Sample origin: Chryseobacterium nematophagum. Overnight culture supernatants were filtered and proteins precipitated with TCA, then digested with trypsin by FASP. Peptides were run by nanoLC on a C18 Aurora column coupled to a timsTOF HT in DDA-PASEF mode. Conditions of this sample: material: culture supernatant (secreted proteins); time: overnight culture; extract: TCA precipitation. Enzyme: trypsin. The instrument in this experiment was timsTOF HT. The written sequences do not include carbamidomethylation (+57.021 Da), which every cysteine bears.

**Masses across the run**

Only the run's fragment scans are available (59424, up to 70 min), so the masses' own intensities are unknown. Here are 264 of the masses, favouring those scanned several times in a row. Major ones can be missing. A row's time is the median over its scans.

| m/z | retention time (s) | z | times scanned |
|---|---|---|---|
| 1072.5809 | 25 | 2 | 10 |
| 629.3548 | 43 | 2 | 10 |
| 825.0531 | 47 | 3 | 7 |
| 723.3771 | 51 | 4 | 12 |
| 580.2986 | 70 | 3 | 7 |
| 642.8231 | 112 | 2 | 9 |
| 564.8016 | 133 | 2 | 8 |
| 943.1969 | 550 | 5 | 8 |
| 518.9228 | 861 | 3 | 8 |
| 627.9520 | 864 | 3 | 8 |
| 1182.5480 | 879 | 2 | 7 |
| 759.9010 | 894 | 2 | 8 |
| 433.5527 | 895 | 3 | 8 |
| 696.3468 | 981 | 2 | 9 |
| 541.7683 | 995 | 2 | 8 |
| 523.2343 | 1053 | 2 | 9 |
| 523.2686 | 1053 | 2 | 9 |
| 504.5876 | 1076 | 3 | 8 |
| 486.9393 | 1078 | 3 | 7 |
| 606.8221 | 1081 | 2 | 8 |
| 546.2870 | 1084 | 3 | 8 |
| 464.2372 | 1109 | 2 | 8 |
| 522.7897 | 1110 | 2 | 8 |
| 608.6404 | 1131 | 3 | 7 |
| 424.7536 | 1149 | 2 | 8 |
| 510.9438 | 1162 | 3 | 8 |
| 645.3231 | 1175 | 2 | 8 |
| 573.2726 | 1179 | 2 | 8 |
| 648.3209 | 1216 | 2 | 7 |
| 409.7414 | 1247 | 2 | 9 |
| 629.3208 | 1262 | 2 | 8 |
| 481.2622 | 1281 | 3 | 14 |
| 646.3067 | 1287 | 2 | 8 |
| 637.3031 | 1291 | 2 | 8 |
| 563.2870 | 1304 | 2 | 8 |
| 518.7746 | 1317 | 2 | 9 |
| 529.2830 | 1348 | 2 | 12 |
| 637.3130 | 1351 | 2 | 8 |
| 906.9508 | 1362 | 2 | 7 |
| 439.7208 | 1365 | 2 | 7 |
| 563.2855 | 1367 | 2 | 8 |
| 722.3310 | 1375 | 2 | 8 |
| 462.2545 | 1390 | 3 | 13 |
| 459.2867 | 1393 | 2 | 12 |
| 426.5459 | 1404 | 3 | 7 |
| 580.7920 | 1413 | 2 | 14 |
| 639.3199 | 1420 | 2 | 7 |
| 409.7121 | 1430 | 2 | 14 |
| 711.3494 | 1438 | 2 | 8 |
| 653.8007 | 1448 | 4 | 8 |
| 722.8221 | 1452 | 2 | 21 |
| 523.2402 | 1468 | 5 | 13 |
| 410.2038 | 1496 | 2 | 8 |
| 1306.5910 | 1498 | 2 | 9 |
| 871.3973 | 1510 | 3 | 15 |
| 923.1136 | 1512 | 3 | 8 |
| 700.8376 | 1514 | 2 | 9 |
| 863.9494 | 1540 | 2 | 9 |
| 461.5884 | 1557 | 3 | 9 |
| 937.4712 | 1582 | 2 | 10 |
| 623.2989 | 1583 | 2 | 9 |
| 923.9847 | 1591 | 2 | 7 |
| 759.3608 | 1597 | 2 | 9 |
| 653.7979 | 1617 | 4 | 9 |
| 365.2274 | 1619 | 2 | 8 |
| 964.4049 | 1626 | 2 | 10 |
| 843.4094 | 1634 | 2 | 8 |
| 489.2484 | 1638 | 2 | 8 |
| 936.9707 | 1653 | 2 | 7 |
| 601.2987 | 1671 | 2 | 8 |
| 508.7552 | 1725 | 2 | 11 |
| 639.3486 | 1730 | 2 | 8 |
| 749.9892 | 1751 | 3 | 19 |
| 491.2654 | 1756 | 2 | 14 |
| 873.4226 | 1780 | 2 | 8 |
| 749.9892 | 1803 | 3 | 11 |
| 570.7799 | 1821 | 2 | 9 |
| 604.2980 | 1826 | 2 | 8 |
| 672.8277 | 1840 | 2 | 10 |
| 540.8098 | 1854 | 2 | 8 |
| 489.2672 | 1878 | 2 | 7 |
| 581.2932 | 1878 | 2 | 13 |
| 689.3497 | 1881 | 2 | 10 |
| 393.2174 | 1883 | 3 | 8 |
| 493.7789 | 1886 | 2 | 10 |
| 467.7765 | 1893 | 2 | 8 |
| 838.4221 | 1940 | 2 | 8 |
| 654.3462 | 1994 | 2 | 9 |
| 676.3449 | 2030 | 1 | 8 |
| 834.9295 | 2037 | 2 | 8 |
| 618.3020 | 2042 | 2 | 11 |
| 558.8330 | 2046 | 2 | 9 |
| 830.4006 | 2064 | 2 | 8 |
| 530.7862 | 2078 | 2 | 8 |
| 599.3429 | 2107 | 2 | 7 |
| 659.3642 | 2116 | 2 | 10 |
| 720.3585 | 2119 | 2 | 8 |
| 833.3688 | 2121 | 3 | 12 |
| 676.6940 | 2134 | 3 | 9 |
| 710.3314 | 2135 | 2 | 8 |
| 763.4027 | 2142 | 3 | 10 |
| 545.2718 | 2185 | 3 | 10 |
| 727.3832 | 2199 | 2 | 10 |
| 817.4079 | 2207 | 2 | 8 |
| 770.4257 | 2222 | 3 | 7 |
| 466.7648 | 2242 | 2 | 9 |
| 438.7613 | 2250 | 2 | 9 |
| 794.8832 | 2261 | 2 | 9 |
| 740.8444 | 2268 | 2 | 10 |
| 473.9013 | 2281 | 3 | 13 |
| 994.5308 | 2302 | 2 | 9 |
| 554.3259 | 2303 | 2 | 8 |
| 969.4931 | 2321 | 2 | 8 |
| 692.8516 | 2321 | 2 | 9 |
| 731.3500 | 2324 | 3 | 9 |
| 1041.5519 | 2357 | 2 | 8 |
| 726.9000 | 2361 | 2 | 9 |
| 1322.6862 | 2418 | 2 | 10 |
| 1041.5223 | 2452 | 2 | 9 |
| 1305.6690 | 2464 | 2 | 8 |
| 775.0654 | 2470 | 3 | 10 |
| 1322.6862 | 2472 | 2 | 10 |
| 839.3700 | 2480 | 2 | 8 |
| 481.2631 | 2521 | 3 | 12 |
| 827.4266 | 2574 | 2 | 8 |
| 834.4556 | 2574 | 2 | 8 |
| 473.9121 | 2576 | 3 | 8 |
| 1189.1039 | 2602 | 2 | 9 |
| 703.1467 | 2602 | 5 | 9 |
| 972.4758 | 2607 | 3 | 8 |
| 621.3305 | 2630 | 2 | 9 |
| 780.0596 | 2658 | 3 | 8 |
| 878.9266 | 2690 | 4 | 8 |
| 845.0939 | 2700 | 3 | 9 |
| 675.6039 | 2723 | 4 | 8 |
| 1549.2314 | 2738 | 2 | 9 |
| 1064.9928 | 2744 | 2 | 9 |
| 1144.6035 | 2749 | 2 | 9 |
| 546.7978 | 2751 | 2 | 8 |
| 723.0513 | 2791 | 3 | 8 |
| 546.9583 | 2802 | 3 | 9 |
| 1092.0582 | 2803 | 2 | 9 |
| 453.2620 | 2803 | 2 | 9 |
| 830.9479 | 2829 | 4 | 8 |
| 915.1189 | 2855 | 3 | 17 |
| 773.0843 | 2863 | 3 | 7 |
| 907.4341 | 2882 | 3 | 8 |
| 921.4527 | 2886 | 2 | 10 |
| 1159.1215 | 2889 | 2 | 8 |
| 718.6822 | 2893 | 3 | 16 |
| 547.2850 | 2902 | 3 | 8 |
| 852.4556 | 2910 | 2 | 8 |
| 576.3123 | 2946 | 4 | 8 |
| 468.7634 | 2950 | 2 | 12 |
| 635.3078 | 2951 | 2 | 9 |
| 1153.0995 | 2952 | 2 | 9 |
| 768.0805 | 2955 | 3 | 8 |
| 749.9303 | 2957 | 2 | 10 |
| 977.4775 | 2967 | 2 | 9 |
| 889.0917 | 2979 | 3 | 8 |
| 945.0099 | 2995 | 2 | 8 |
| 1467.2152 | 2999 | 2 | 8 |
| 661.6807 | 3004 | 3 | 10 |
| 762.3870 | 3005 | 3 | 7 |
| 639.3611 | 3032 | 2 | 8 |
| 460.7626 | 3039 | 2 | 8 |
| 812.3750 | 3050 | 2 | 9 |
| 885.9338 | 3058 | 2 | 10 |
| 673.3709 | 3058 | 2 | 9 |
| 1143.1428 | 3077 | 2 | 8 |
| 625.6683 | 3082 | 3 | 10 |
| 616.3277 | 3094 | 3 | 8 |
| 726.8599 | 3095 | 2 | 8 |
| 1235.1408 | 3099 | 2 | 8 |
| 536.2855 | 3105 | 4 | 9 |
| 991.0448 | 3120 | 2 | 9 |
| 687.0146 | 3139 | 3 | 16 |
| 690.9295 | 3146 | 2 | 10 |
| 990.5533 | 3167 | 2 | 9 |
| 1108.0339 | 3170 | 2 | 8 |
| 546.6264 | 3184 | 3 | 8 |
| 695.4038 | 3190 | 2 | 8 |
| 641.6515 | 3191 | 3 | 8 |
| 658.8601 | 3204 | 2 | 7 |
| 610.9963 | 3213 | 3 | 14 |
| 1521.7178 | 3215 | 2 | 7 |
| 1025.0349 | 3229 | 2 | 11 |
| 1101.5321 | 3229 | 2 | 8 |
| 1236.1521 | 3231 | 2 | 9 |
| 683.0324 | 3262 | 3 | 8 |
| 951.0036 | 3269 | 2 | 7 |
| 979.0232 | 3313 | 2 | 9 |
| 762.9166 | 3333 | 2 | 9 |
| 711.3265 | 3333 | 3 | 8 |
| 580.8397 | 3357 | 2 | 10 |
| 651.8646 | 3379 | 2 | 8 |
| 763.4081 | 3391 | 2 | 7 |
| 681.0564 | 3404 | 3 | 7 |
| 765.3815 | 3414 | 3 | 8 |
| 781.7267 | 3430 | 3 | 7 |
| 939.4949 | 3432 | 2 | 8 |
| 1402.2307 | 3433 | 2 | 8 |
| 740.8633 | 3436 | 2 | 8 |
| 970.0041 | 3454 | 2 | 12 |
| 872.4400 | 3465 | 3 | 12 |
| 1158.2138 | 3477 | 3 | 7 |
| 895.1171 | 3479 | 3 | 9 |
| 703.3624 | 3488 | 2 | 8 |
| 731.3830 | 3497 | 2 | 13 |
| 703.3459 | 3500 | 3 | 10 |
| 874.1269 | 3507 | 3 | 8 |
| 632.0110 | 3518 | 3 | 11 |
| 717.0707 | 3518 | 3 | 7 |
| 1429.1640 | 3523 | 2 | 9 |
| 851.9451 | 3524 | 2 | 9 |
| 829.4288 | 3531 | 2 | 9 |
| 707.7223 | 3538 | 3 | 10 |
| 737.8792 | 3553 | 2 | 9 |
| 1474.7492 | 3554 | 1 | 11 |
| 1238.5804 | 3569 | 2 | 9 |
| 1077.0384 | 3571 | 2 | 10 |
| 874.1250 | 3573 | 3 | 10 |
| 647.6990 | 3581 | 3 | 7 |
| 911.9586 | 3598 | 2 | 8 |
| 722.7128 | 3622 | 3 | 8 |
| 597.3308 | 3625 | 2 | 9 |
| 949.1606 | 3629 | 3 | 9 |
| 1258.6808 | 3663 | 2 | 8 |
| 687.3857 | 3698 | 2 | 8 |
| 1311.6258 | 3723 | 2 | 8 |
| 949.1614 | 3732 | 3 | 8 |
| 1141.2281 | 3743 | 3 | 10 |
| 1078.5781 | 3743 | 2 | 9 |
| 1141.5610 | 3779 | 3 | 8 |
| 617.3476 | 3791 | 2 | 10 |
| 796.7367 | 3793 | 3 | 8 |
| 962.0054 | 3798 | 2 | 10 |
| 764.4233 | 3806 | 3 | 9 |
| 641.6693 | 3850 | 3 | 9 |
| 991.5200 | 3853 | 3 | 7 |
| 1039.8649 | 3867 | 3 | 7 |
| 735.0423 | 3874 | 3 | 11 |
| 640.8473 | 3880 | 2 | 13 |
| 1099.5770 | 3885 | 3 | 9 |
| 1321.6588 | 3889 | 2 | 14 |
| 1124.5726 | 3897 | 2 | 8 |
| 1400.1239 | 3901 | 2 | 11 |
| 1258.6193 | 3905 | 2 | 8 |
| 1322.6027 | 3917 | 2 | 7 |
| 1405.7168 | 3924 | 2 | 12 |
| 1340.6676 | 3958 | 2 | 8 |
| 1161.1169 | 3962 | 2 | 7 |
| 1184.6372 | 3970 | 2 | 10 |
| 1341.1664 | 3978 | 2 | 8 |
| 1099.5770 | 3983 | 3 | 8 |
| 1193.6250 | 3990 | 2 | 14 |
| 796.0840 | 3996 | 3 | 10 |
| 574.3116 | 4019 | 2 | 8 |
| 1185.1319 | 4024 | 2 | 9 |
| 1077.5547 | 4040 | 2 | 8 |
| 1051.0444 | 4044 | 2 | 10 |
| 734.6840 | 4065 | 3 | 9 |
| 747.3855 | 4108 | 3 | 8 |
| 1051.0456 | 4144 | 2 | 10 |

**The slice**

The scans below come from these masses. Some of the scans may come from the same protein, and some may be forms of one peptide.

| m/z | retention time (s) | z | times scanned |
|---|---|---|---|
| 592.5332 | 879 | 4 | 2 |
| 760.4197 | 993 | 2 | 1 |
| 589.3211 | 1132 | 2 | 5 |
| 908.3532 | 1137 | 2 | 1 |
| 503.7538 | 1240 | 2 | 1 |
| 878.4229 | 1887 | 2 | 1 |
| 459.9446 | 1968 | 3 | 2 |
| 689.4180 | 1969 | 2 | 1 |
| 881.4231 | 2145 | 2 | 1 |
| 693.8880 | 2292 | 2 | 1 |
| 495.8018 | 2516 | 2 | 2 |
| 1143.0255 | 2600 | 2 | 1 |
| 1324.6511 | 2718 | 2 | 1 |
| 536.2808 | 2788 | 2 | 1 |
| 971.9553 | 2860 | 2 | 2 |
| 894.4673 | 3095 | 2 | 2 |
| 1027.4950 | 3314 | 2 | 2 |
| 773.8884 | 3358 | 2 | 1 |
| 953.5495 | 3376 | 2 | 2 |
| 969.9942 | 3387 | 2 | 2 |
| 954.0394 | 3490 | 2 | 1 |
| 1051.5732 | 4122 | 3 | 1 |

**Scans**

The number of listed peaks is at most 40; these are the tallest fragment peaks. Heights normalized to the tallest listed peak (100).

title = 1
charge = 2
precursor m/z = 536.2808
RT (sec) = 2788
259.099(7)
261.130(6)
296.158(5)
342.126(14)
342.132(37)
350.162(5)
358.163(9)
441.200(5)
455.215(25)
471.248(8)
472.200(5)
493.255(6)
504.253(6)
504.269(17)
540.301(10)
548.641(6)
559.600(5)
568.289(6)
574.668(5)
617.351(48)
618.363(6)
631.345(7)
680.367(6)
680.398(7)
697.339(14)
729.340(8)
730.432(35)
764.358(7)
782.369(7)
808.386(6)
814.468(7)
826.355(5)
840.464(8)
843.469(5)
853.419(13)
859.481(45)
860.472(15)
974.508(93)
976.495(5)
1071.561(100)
Best candidate: PDEILEEVK (99%)
Protein: NADH-quinone oxidoreductase subunit F (nuoF, A0A3M7TES4)
Matched peaks:
precursor 1071.561
y8 974.508
y5 617.351
y7 859.481
b3 342.132
y6 730.432
b4 455.215
y4 504.269
b6 697.339
DEI internal 358.163
DEIL internal 471.248
b7-18 808.386

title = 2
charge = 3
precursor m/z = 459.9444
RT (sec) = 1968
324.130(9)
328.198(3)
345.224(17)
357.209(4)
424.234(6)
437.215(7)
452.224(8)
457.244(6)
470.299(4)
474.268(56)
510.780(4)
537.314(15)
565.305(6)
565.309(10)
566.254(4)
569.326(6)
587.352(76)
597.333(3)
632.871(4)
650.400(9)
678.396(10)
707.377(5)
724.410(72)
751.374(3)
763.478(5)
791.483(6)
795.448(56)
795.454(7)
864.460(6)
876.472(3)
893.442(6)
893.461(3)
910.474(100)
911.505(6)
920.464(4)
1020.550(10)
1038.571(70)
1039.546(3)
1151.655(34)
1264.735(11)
Best candidate: LLLKDAHIEGIR (99%)
Protein: NADH-quinone oxidoreductase subunit F (nuoF, A0A3M7TES4)
Matched peaks:
y8 910.474
y5 587.352
y6 724.410
y9 1038.571
y4 474.268
y7 795.448
y10 1151.655
y3 345.224
y11 1264.735
DAH internal 324.130
KDAH internal 452.224
DAHI internal 437.215
b7 791.483
y4-17 457.244
y8-17 893.442
y9-18^2 510.780
y11^2 632.871
LLKD internal 470.299
y3-17 328.198

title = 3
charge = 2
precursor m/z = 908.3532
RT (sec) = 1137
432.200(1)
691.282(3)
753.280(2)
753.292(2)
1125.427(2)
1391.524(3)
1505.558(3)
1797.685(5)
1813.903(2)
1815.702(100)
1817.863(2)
Best candidate: FYNHESCGQCTPCR (90%)
Protein: NADH-quinone oxidoreductase subunit F (nuoF, A0A3M7TES4)
Matched peaks:
precursor 1815.702
y11 1391.524
b5 691.282
y12 1505.558
y9 1125.427
y12^2 753.292
y3 432.200

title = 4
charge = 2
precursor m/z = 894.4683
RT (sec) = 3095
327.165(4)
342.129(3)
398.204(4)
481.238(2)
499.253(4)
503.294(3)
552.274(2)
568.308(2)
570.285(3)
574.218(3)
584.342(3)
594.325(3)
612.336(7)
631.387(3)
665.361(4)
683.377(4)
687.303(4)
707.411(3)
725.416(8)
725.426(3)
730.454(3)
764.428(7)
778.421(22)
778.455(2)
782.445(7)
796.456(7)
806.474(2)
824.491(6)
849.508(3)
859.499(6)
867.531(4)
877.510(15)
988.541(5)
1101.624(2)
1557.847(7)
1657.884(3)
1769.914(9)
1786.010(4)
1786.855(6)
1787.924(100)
Best candidate: MTPDEILEEVKASGLR (99%)
Protein: NADH-quinone oxidoreductase subunit F (nuoF, A0A3M7TES4)
Matched peaks:
precursor 1787.924
y14^2 778.421
y8 859.499
y9 988.541
b6 687.303
y6 631.387
y5 503.294
y7 730.454
b5 574.218
y10 1101.624

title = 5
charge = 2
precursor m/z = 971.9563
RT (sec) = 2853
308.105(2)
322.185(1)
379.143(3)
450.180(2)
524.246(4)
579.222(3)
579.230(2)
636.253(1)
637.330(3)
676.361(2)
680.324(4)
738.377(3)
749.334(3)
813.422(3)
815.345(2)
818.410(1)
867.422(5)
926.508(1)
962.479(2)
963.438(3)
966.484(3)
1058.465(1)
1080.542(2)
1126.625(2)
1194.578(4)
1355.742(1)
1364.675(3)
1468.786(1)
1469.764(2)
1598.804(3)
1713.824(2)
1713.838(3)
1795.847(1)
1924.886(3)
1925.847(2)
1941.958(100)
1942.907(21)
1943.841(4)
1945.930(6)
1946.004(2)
Best candidate: FCAAEGLNNVETLSDFR (99%)
Protein: Thiol peroxidase (tpx, A0A3M7LAJ6)
Matched peaks:
y7 867.422
y4 524.246
y10 1194.578
b3 379.143
y5 637.330
b5 579.222
y8 966.484
b7 749.334
y12 1364.675
y6 738.377
precursor-17^2 963.438
y9 1080.542
b2 308.105
b4 450.180
b6 636.253
y16 1795.847
b10-18 1058.465
y15^2 818.410
y2 322.185

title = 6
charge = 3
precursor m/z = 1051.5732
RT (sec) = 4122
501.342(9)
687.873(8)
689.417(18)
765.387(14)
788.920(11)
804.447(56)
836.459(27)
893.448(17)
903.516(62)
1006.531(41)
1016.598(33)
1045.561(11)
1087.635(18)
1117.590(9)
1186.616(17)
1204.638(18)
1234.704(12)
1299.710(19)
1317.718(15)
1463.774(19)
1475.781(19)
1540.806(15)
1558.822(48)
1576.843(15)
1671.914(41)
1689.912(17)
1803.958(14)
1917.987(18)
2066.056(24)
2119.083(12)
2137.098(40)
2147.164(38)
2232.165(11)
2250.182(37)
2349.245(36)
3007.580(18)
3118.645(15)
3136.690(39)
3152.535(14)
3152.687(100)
Best candidate: GNEIHTIGALPTIGTTINDFALVDSTLQIK (99%)
Protein: Thiol peroxidase (tpx, A0A3M7LAJ6)
Matched peaks:
precursor 3152.687
y8 903.516
y7 804.447
b16-18 1558.822
b17-18 1671.914
b10 1006.531
b21 2137.098
y20 2147.164
b22 2250.182
b23 2349.245
y9 1016.598
b17-18^2 836.459
b20 2066.056
b13-18 1299.710
y13 1463.774
b15 1475.781
y10 1087.635
y6 689.417
b12 1204.638
b12-18 1186.616
b17 1689.912
b9 893.448
b16 1576.843
b13 1317.718
b18 1803.958
b7 765.387
y11 1234.704
b21-18 2119.083
precursor-18^3 1045.561
b22-18 2232.165
b16^2 788.920
y4 501.342
b14^2 687.873

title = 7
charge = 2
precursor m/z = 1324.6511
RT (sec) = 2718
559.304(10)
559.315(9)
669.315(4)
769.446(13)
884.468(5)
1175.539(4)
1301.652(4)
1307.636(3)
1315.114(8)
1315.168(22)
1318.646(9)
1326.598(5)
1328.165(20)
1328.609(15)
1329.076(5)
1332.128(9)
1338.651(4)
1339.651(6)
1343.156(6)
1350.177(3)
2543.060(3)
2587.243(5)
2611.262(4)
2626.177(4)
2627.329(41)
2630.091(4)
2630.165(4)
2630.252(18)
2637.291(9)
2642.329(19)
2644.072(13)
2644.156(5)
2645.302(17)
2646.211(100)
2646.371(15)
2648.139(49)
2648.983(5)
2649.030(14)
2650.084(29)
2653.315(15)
Best candidate: NPELSQTQNYGLANYADPIPSVEK (60%)
Protein: NADH-quinone oxidoreductase subunit F (nuoF, A0A3M7TES4), if the peptide is right
Matched peaks:
b12-17 1328.609
y7 769.446
y5 559.304
y8 884.468
b10 1175.539
b6 669.315

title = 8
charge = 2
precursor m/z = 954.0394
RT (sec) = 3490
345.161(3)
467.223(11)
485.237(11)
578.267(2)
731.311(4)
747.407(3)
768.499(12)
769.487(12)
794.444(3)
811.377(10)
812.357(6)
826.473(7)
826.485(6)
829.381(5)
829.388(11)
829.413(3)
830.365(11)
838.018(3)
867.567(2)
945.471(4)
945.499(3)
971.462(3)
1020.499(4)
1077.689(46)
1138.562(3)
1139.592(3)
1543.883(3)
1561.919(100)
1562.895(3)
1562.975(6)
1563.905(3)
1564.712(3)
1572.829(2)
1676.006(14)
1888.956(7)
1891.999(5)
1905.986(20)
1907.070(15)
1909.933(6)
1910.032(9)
Best candidate: ACIPGGSSVPIVPANLLLK isolated at M+1 (55%)
Protein: NADH-quinone oxidoreductase subunit F (nuoF, A0A3M7TES4), if the peptide is right
Matched peaks:
y16 1561.919
y10 1077.689
y7 768.499
PGGSSV internal 485.237
b9 829.388
b9-18 811.377
y17^2 838.018
b3 345.161
y8 867.567

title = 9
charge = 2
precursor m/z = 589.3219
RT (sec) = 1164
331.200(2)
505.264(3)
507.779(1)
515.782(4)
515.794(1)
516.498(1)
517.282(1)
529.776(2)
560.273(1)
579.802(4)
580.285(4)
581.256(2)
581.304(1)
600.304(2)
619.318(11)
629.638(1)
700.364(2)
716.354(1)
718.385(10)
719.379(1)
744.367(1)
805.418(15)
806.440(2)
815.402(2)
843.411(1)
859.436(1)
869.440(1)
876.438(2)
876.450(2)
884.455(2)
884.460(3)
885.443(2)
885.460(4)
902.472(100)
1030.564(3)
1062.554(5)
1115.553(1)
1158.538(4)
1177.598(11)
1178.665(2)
Best candidate: FKPSVSTQQR (99%)
Protein: Stress-response A/B barrel domain-containing protein (D1632_17055, A0A3M7L738)
Matched peaks:
y8 902.472
y7 805.418
y5 619.318
y6 718.385
y9^2 515.782
y8-18 884.460
y9 1030.564
y8-17 885.443
PSVSTQ internal 600.304

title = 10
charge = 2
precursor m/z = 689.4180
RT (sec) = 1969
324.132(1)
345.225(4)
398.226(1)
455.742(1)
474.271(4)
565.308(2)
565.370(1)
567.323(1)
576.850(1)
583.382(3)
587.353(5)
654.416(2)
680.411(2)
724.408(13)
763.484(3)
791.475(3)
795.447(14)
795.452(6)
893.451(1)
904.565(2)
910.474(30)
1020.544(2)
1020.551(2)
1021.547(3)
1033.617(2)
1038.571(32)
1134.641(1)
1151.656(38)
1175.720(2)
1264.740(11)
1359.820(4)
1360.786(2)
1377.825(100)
Same neutral mass as scan 2, in a different charge state and at about the same time. The peaks in common include scan 2's y4, y5, y6, y7, y8, y9, y10 and y11.
Best candidate: LLLKDAHIEGIR (99%)
Protein: NADH-quinone oxidoreductase subunit F (nuoF, A0A3M7TES4)
Matched peaks:
precursor 1377.825
y10 1151.656
y9 1038.571
y8 910.474
y7 795.447
y6 724.408
y11 1264.740
y5 587.353
y4 474.271
y3 345.225
y9-17 1021.547
b5 583.382
b7 791.475
a7 763.484
precursor-18^2 680.411
b6 654.416
b8 904.565
y9-18 1020.551
y8-17 893.451
y8^2 455.742
y7^2 398.226
DAH internal 324.132
b5-18 565.370
y10-18^2 567.323

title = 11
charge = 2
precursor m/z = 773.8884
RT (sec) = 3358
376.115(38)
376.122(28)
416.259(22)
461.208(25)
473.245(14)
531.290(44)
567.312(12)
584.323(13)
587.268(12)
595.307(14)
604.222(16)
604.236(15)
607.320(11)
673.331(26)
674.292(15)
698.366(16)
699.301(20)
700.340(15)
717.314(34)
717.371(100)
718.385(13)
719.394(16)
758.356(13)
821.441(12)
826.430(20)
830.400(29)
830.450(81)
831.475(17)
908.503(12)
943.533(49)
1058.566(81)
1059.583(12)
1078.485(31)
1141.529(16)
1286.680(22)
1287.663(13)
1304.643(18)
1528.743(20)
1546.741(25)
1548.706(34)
Best candidate: MEDIDLLWDIQR (99%)
Protein: NADH-quinone oxidoreductase subunit F (nuoF, A0A3M7TES4)
Matched peaks:
y5 717.371
y8 1058.566
y6 830.450
y7 943.533
y4 531.290
b3 376.115
b6 717.314
b7 830.400
y10 1286.680
y3 416.259
b6-18 699.301
b5 604.222
y5-17 700.340

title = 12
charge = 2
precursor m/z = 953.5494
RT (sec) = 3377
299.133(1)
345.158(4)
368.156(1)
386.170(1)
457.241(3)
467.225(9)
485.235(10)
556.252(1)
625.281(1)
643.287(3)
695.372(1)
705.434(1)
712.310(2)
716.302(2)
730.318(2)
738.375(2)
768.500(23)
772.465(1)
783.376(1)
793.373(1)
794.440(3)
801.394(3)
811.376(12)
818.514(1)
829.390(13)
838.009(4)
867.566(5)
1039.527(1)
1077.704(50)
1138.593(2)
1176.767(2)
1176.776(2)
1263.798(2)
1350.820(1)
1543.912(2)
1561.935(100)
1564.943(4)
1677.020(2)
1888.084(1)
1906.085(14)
Best candidate: ACIPGGSSVPIVPANLLLK (90%)
Protein: NADH-quinone oxidoreductase subunit F (nuoF, A0A3M7TES4)
Matched peaks:
y16 1561.935
y10 1077.704
y7 768.500
precursor 1906.085
b9 829.390
b9-18 811.376
PGGSSV internal 485.235
y8 867.566
y17^2 838.009
b3 345.158
b7 643.287
a9 801.394
y12 1263.798
b12 1138.593
y16-18 1543.912
b8 730.318
y11 1176.767
b8-18 712.310
b6 556.252
y16-18^2 772.465
y13 1350.820
b11 1039.527
b7-18 625.281
PGGS internal 299.133

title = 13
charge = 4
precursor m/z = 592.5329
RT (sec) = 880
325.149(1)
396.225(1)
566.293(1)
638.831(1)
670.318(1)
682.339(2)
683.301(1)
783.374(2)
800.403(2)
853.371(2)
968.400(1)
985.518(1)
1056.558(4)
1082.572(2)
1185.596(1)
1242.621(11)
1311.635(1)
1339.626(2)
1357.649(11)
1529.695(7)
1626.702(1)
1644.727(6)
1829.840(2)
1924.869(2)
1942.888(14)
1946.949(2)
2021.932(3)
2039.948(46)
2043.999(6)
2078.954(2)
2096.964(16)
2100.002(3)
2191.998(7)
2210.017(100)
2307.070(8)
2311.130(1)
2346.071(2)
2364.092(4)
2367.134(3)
Best candidate: no confident match

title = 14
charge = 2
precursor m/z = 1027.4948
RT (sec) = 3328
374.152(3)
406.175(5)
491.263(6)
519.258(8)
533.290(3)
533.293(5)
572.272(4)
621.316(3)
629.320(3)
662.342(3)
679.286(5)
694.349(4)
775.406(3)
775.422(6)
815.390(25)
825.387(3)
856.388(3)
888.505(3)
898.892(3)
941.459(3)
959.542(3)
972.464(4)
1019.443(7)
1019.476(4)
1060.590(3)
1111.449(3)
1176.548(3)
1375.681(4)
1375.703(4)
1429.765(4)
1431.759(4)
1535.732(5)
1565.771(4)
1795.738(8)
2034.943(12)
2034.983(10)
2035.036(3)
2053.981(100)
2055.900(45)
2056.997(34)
Best candidate: GGGAYICGEETALLESLEGK (90%)
Protein: NADH-quinone oxidoreductase subunit F (nuoF, A0A3M7TES4)
Matched peaks:
precursor 2053.981
b6 519.258
a6 491.263
y7 775.422
b7 679.286
y14 1535.732
y5 533.293
b5 406.175
y13 1375.703
y6 662.342
y10 1060.590
y8 888.505
y9 959.542
Likely co-fragmented peptide: FICGGEESFGFMTGDFVR (2+, m/z 1028.46): y6 694.349, y8 972.464, y10 1176.548, y16 1795.738

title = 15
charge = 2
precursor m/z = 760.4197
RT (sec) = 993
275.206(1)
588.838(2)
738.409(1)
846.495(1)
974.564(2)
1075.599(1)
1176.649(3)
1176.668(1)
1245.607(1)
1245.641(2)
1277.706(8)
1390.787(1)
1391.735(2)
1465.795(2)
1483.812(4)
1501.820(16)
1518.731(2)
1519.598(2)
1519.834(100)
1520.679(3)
Best candidate: EITTTQDKNTIKK (90%)
Protein: Acyl-CoA--6-aminopenicillanic acid acyl-transferase (D1632_00795, A0A3M7LEP7)
Matched peaks:
precursor 1519.834
y11 1277.706
y10 1176.649
y10^2 588.838
y8 974.564
b11 1245.641
y9 1075.599
y12 1390.787
y2 275.206
y7 846.495

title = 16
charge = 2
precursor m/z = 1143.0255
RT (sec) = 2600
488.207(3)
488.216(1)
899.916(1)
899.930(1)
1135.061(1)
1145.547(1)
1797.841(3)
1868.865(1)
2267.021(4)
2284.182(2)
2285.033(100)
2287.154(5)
Best candidate: SSQNAPGTFDAMHDAYINFAK (60%)
Protein: Stress-response A/B barrel domain-containing protein (D1632_17055, A0A3M7L738), if the peptide is right
Matched peaks:
precursor 2285.033
y16 1797.841
b5 488.207
y17 1868.865

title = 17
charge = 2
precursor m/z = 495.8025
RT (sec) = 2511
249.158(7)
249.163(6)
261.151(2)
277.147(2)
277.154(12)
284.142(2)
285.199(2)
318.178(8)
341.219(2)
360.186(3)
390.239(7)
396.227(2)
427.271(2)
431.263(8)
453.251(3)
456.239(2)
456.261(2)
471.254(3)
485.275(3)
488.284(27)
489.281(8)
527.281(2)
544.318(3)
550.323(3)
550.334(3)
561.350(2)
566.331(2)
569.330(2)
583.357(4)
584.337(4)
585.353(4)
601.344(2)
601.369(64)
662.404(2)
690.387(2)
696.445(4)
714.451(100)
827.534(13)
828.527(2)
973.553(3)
Best candidate: YLIIGLGNK (99%)
Protein: Peptidyl-tRNA hydrolase (pth, A0A3M7LHF1)
Matched peaks:
y7 714.451
y6 601.369
y5 488.284
y8 827.534
b2 277.154
y3 318.178
y4 431.263
a2 249.158
b3 390.239
y6-17 584.337
y5-17 471.254
IGLG internal 341.219
y2 261.151

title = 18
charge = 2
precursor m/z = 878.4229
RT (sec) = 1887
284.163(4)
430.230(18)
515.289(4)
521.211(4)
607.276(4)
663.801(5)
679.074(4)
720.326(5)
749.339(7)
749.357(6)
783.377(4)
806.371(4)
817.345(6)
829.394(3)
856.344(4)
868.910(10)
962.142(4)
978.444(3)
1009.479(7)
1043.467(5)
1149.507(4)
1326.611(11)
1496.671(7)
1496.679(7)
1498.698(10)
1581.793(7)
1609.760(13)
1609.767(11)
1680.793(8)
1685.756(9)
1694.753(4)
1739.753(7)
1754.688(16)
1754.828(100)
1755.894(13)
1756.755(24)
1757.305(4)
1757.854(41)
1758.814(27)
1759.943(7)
Best candidate: none found

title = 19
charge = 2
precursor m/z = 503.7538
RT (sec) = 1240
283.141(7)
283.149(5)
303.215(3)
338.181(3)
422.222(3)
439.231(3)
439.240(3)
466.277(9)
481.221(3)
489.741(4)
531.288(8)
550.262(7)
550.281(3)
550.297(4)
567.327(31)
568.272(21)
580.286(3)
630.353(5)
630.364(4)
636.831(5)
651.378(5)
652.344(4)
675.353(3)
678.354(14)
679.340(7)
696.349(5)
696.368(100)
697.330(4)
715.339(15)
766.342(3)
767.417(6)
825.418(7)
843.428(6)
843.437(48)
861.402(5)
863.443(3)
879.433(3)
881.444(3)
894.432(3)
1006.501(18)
Best candidate: YFETYRK (99%)
Protein: NADH-quinone oxidoreductase subunit F (nuoF, A0A3M7TES4)
Matched peaks:
y5 696.368
y6 843.437
y4 567.327
precursor 1006.501
y5-18 678.354
y3 466.277
y5-17 679.340
ETYR internal 550.262
y4-17 550.297
y6^2 422.222
y2 303.215

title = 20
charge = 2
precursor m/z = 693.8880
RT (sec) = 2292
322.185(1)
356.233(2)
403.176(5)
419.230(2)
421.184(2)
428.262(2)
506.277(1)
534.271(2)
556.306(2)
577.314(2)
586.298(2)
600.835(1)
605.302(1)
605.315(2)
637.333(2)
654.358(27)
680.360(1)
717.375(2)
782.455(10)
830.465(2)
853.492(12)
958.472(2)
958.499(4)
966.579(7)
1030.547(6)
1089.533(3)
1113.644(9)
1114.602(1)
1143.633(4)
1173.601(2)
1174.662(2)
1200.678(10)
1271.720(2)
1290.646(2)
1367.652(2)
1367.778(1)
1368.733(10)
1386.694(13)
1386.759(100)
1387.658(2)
Best candidate: WSFLAKPEGVPR (99%)
Protein: NADH-quinone oxidoreductase subunit F (nuoF, A0A3M7TES4)
Matched peaks:
precursor 1386.759
y6 654.358
y8 853.492
y7 782.455
y11 1200.678
y10 1113.644
y9 966.579
b3-18 403.176
b3 421.184
b7 830.465
y4 428.262
b4 534.271
SFLA internal 419.230
y6-17 637.333
a5 577.314
y11^2 600.835
a4 506.277
b5 605.302
Likely co-fragmented peptide: NKLAELEEALQK (2+, m/z 693.39): b3 356.233, b5 556.306, y6 717.375, y9 1030.547, y10 1143.633, y11 1271.720

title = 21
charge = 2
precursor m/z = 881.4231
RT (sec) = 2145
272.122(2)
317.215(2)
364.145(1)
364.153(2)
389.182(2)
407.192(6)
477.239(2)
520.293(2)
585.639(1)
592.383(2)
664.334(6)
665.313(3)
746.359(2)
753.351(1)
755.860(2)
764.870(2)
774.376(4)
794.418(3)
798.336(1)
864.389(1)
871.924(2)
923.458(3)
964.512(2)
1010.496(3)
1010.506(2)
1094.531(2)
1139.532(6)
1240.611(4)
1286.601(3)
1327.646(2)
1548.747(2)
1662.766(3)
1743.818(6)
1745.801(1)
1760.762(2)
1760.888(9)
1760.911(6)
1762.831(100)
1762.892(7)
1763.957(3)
Best candidate: VDGYSFEEDQKFIGK (90%)
Protein: Transcription antitermination protein NusB (D1632_17560, A0A3M7L681)
Matched peaks:
y11^2 664.334
y10 1240.611
y13^2 774.376
y14 1662.766
y11 1327.646
y8 964.512
y5 592.383
b3 272.122
y3 317.215
b7 798.336
Likely co-fragmented peptide: AYELFESEKFQESR (2+, m/z 881.92): b3 364.153, b6 753.351, y6 794.418, y7 923.458, y8 1010.496, y9 1139.532, y10 1286.601

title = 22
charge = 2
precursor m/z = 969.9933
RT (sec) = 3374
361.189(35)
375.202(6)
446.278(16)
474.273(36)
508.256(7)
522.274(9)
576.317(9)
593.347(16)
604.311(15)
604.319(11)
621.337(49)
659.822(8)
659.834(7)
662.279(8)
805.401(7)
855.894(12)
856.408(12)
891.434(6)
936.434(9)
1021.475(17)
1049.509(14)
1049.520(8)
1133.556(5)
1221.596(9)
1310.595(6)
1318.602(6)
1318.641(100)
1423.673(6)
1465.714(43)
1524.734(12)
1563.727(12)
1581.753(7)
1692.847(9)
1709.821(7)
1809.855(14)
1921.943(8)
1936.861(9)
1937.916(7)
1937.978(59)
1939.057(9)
Best candidate: VFNIFPSIDTGICAASAR (90%)
Protein: Thiol peroxidase (tpx, A0A3M7LAJ6)
Matched peaks:
y13 1318.641
b5 621.337
y14 1465.714
b4 474.273
b3 361.189
y10 1021.475
a5 593.347
a4 446.278
b5-17 604.311
y16 1692.847
FNIF internal 522.274
y12 1221.596
y13^2 659.822
y8 805.401
FNI internal 375.202

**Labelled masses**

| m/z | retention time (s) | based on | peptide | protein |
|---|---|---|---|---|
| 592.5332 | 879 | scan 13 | unlabelled | - |
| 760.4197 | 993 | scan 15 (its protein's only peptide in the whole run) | EITTTQDKNTIKK | Acyl-CoA--6-aminopenicillanic acid acyl-transferase (A0A3M7LEP7) (rests on one peptide) |
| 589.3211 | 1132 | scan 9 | FKPSVSTQQR | Stress-response A/B barrel domain-containing protein (A0A3M7L738) |
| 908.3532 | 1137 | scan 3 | FYNHESCGQCTPCR | nuoF |
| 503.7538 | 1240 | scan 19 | YFETYRK | nuoF |
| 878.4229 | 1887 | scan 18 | unlabelled | - |
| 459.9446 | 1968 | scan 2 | LLLKDAHIEGIR | nuoF |
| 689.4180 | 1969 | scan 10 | LLLKDAHIEGIR | nuoF |
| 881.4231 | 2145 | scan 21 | VDGYSFEEDQKFIGK | Transcription antitermination protein NusB (A0A3M7L681) |
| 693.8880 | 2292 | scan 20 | WSFLAKPEGVPR | nuoF |
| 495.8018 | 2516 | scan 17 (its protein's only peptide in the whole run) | YLIIGLGNK | pth (rests on one peptide) |
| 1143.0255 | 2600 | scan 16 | SSQNAPGTFDAMHDAYINFAK (uncertain) | Stress-response A/B barrel domain-containing protein (A0A3M7L738), if the peptide is right |
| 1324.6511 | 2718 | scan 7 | NPELSQTQNYGLANYADPIPSVEK (uncertain) | nuoF, if the peptide is right |
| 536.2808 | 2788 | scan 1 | PDEILEEVK | nuoF |
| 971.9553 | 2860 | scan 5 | FCAAEGLNNVETLSDFR | tpx |
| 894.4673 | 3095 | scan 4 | MTPDEILEEVKASGLR | nuoF |
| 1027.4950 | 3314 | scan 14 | GGGAYICGEETALLESLEGK | nuoF |
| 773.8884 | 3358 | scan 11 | MEDIDLLWDIQR | nuoF |
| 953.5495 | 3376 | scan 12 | ACIPGGSSVPIVPANLLLK | nuoF |
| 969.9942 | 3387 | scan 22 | VFNIFPSIDTGICAASAR | tpx |
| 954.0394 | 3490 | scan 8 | ACIPGGSSVPIVPANLLLK isolated at M+1 (uncertain) | nuoF, if the peptide is right |
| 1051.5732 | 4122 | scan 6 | GNEIHTIGALPTIGTTINDFALVDSTLQIK | tpx |

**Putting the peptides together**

- Scans 1, 2, 3, 4, 10, 11, 12, 14, 19 and 20: 9 peptides of NADH-quinone oxidoreductase subunit F (nuoF, A0A3M7TES4). These scans cover residues 5-23, 36-51, 64-75, 164-183, 281-299, 348-361 and 381-392 of its 452 residues. Scans 7 and 8 may belong here too.
- Scans 5, 6 and 22: 3 peptides of Thiol peroxidase (tpx, A0A3M7LAJ6). These scans cover residues 9-38, 49-66 and 94-110 of its 166 residues.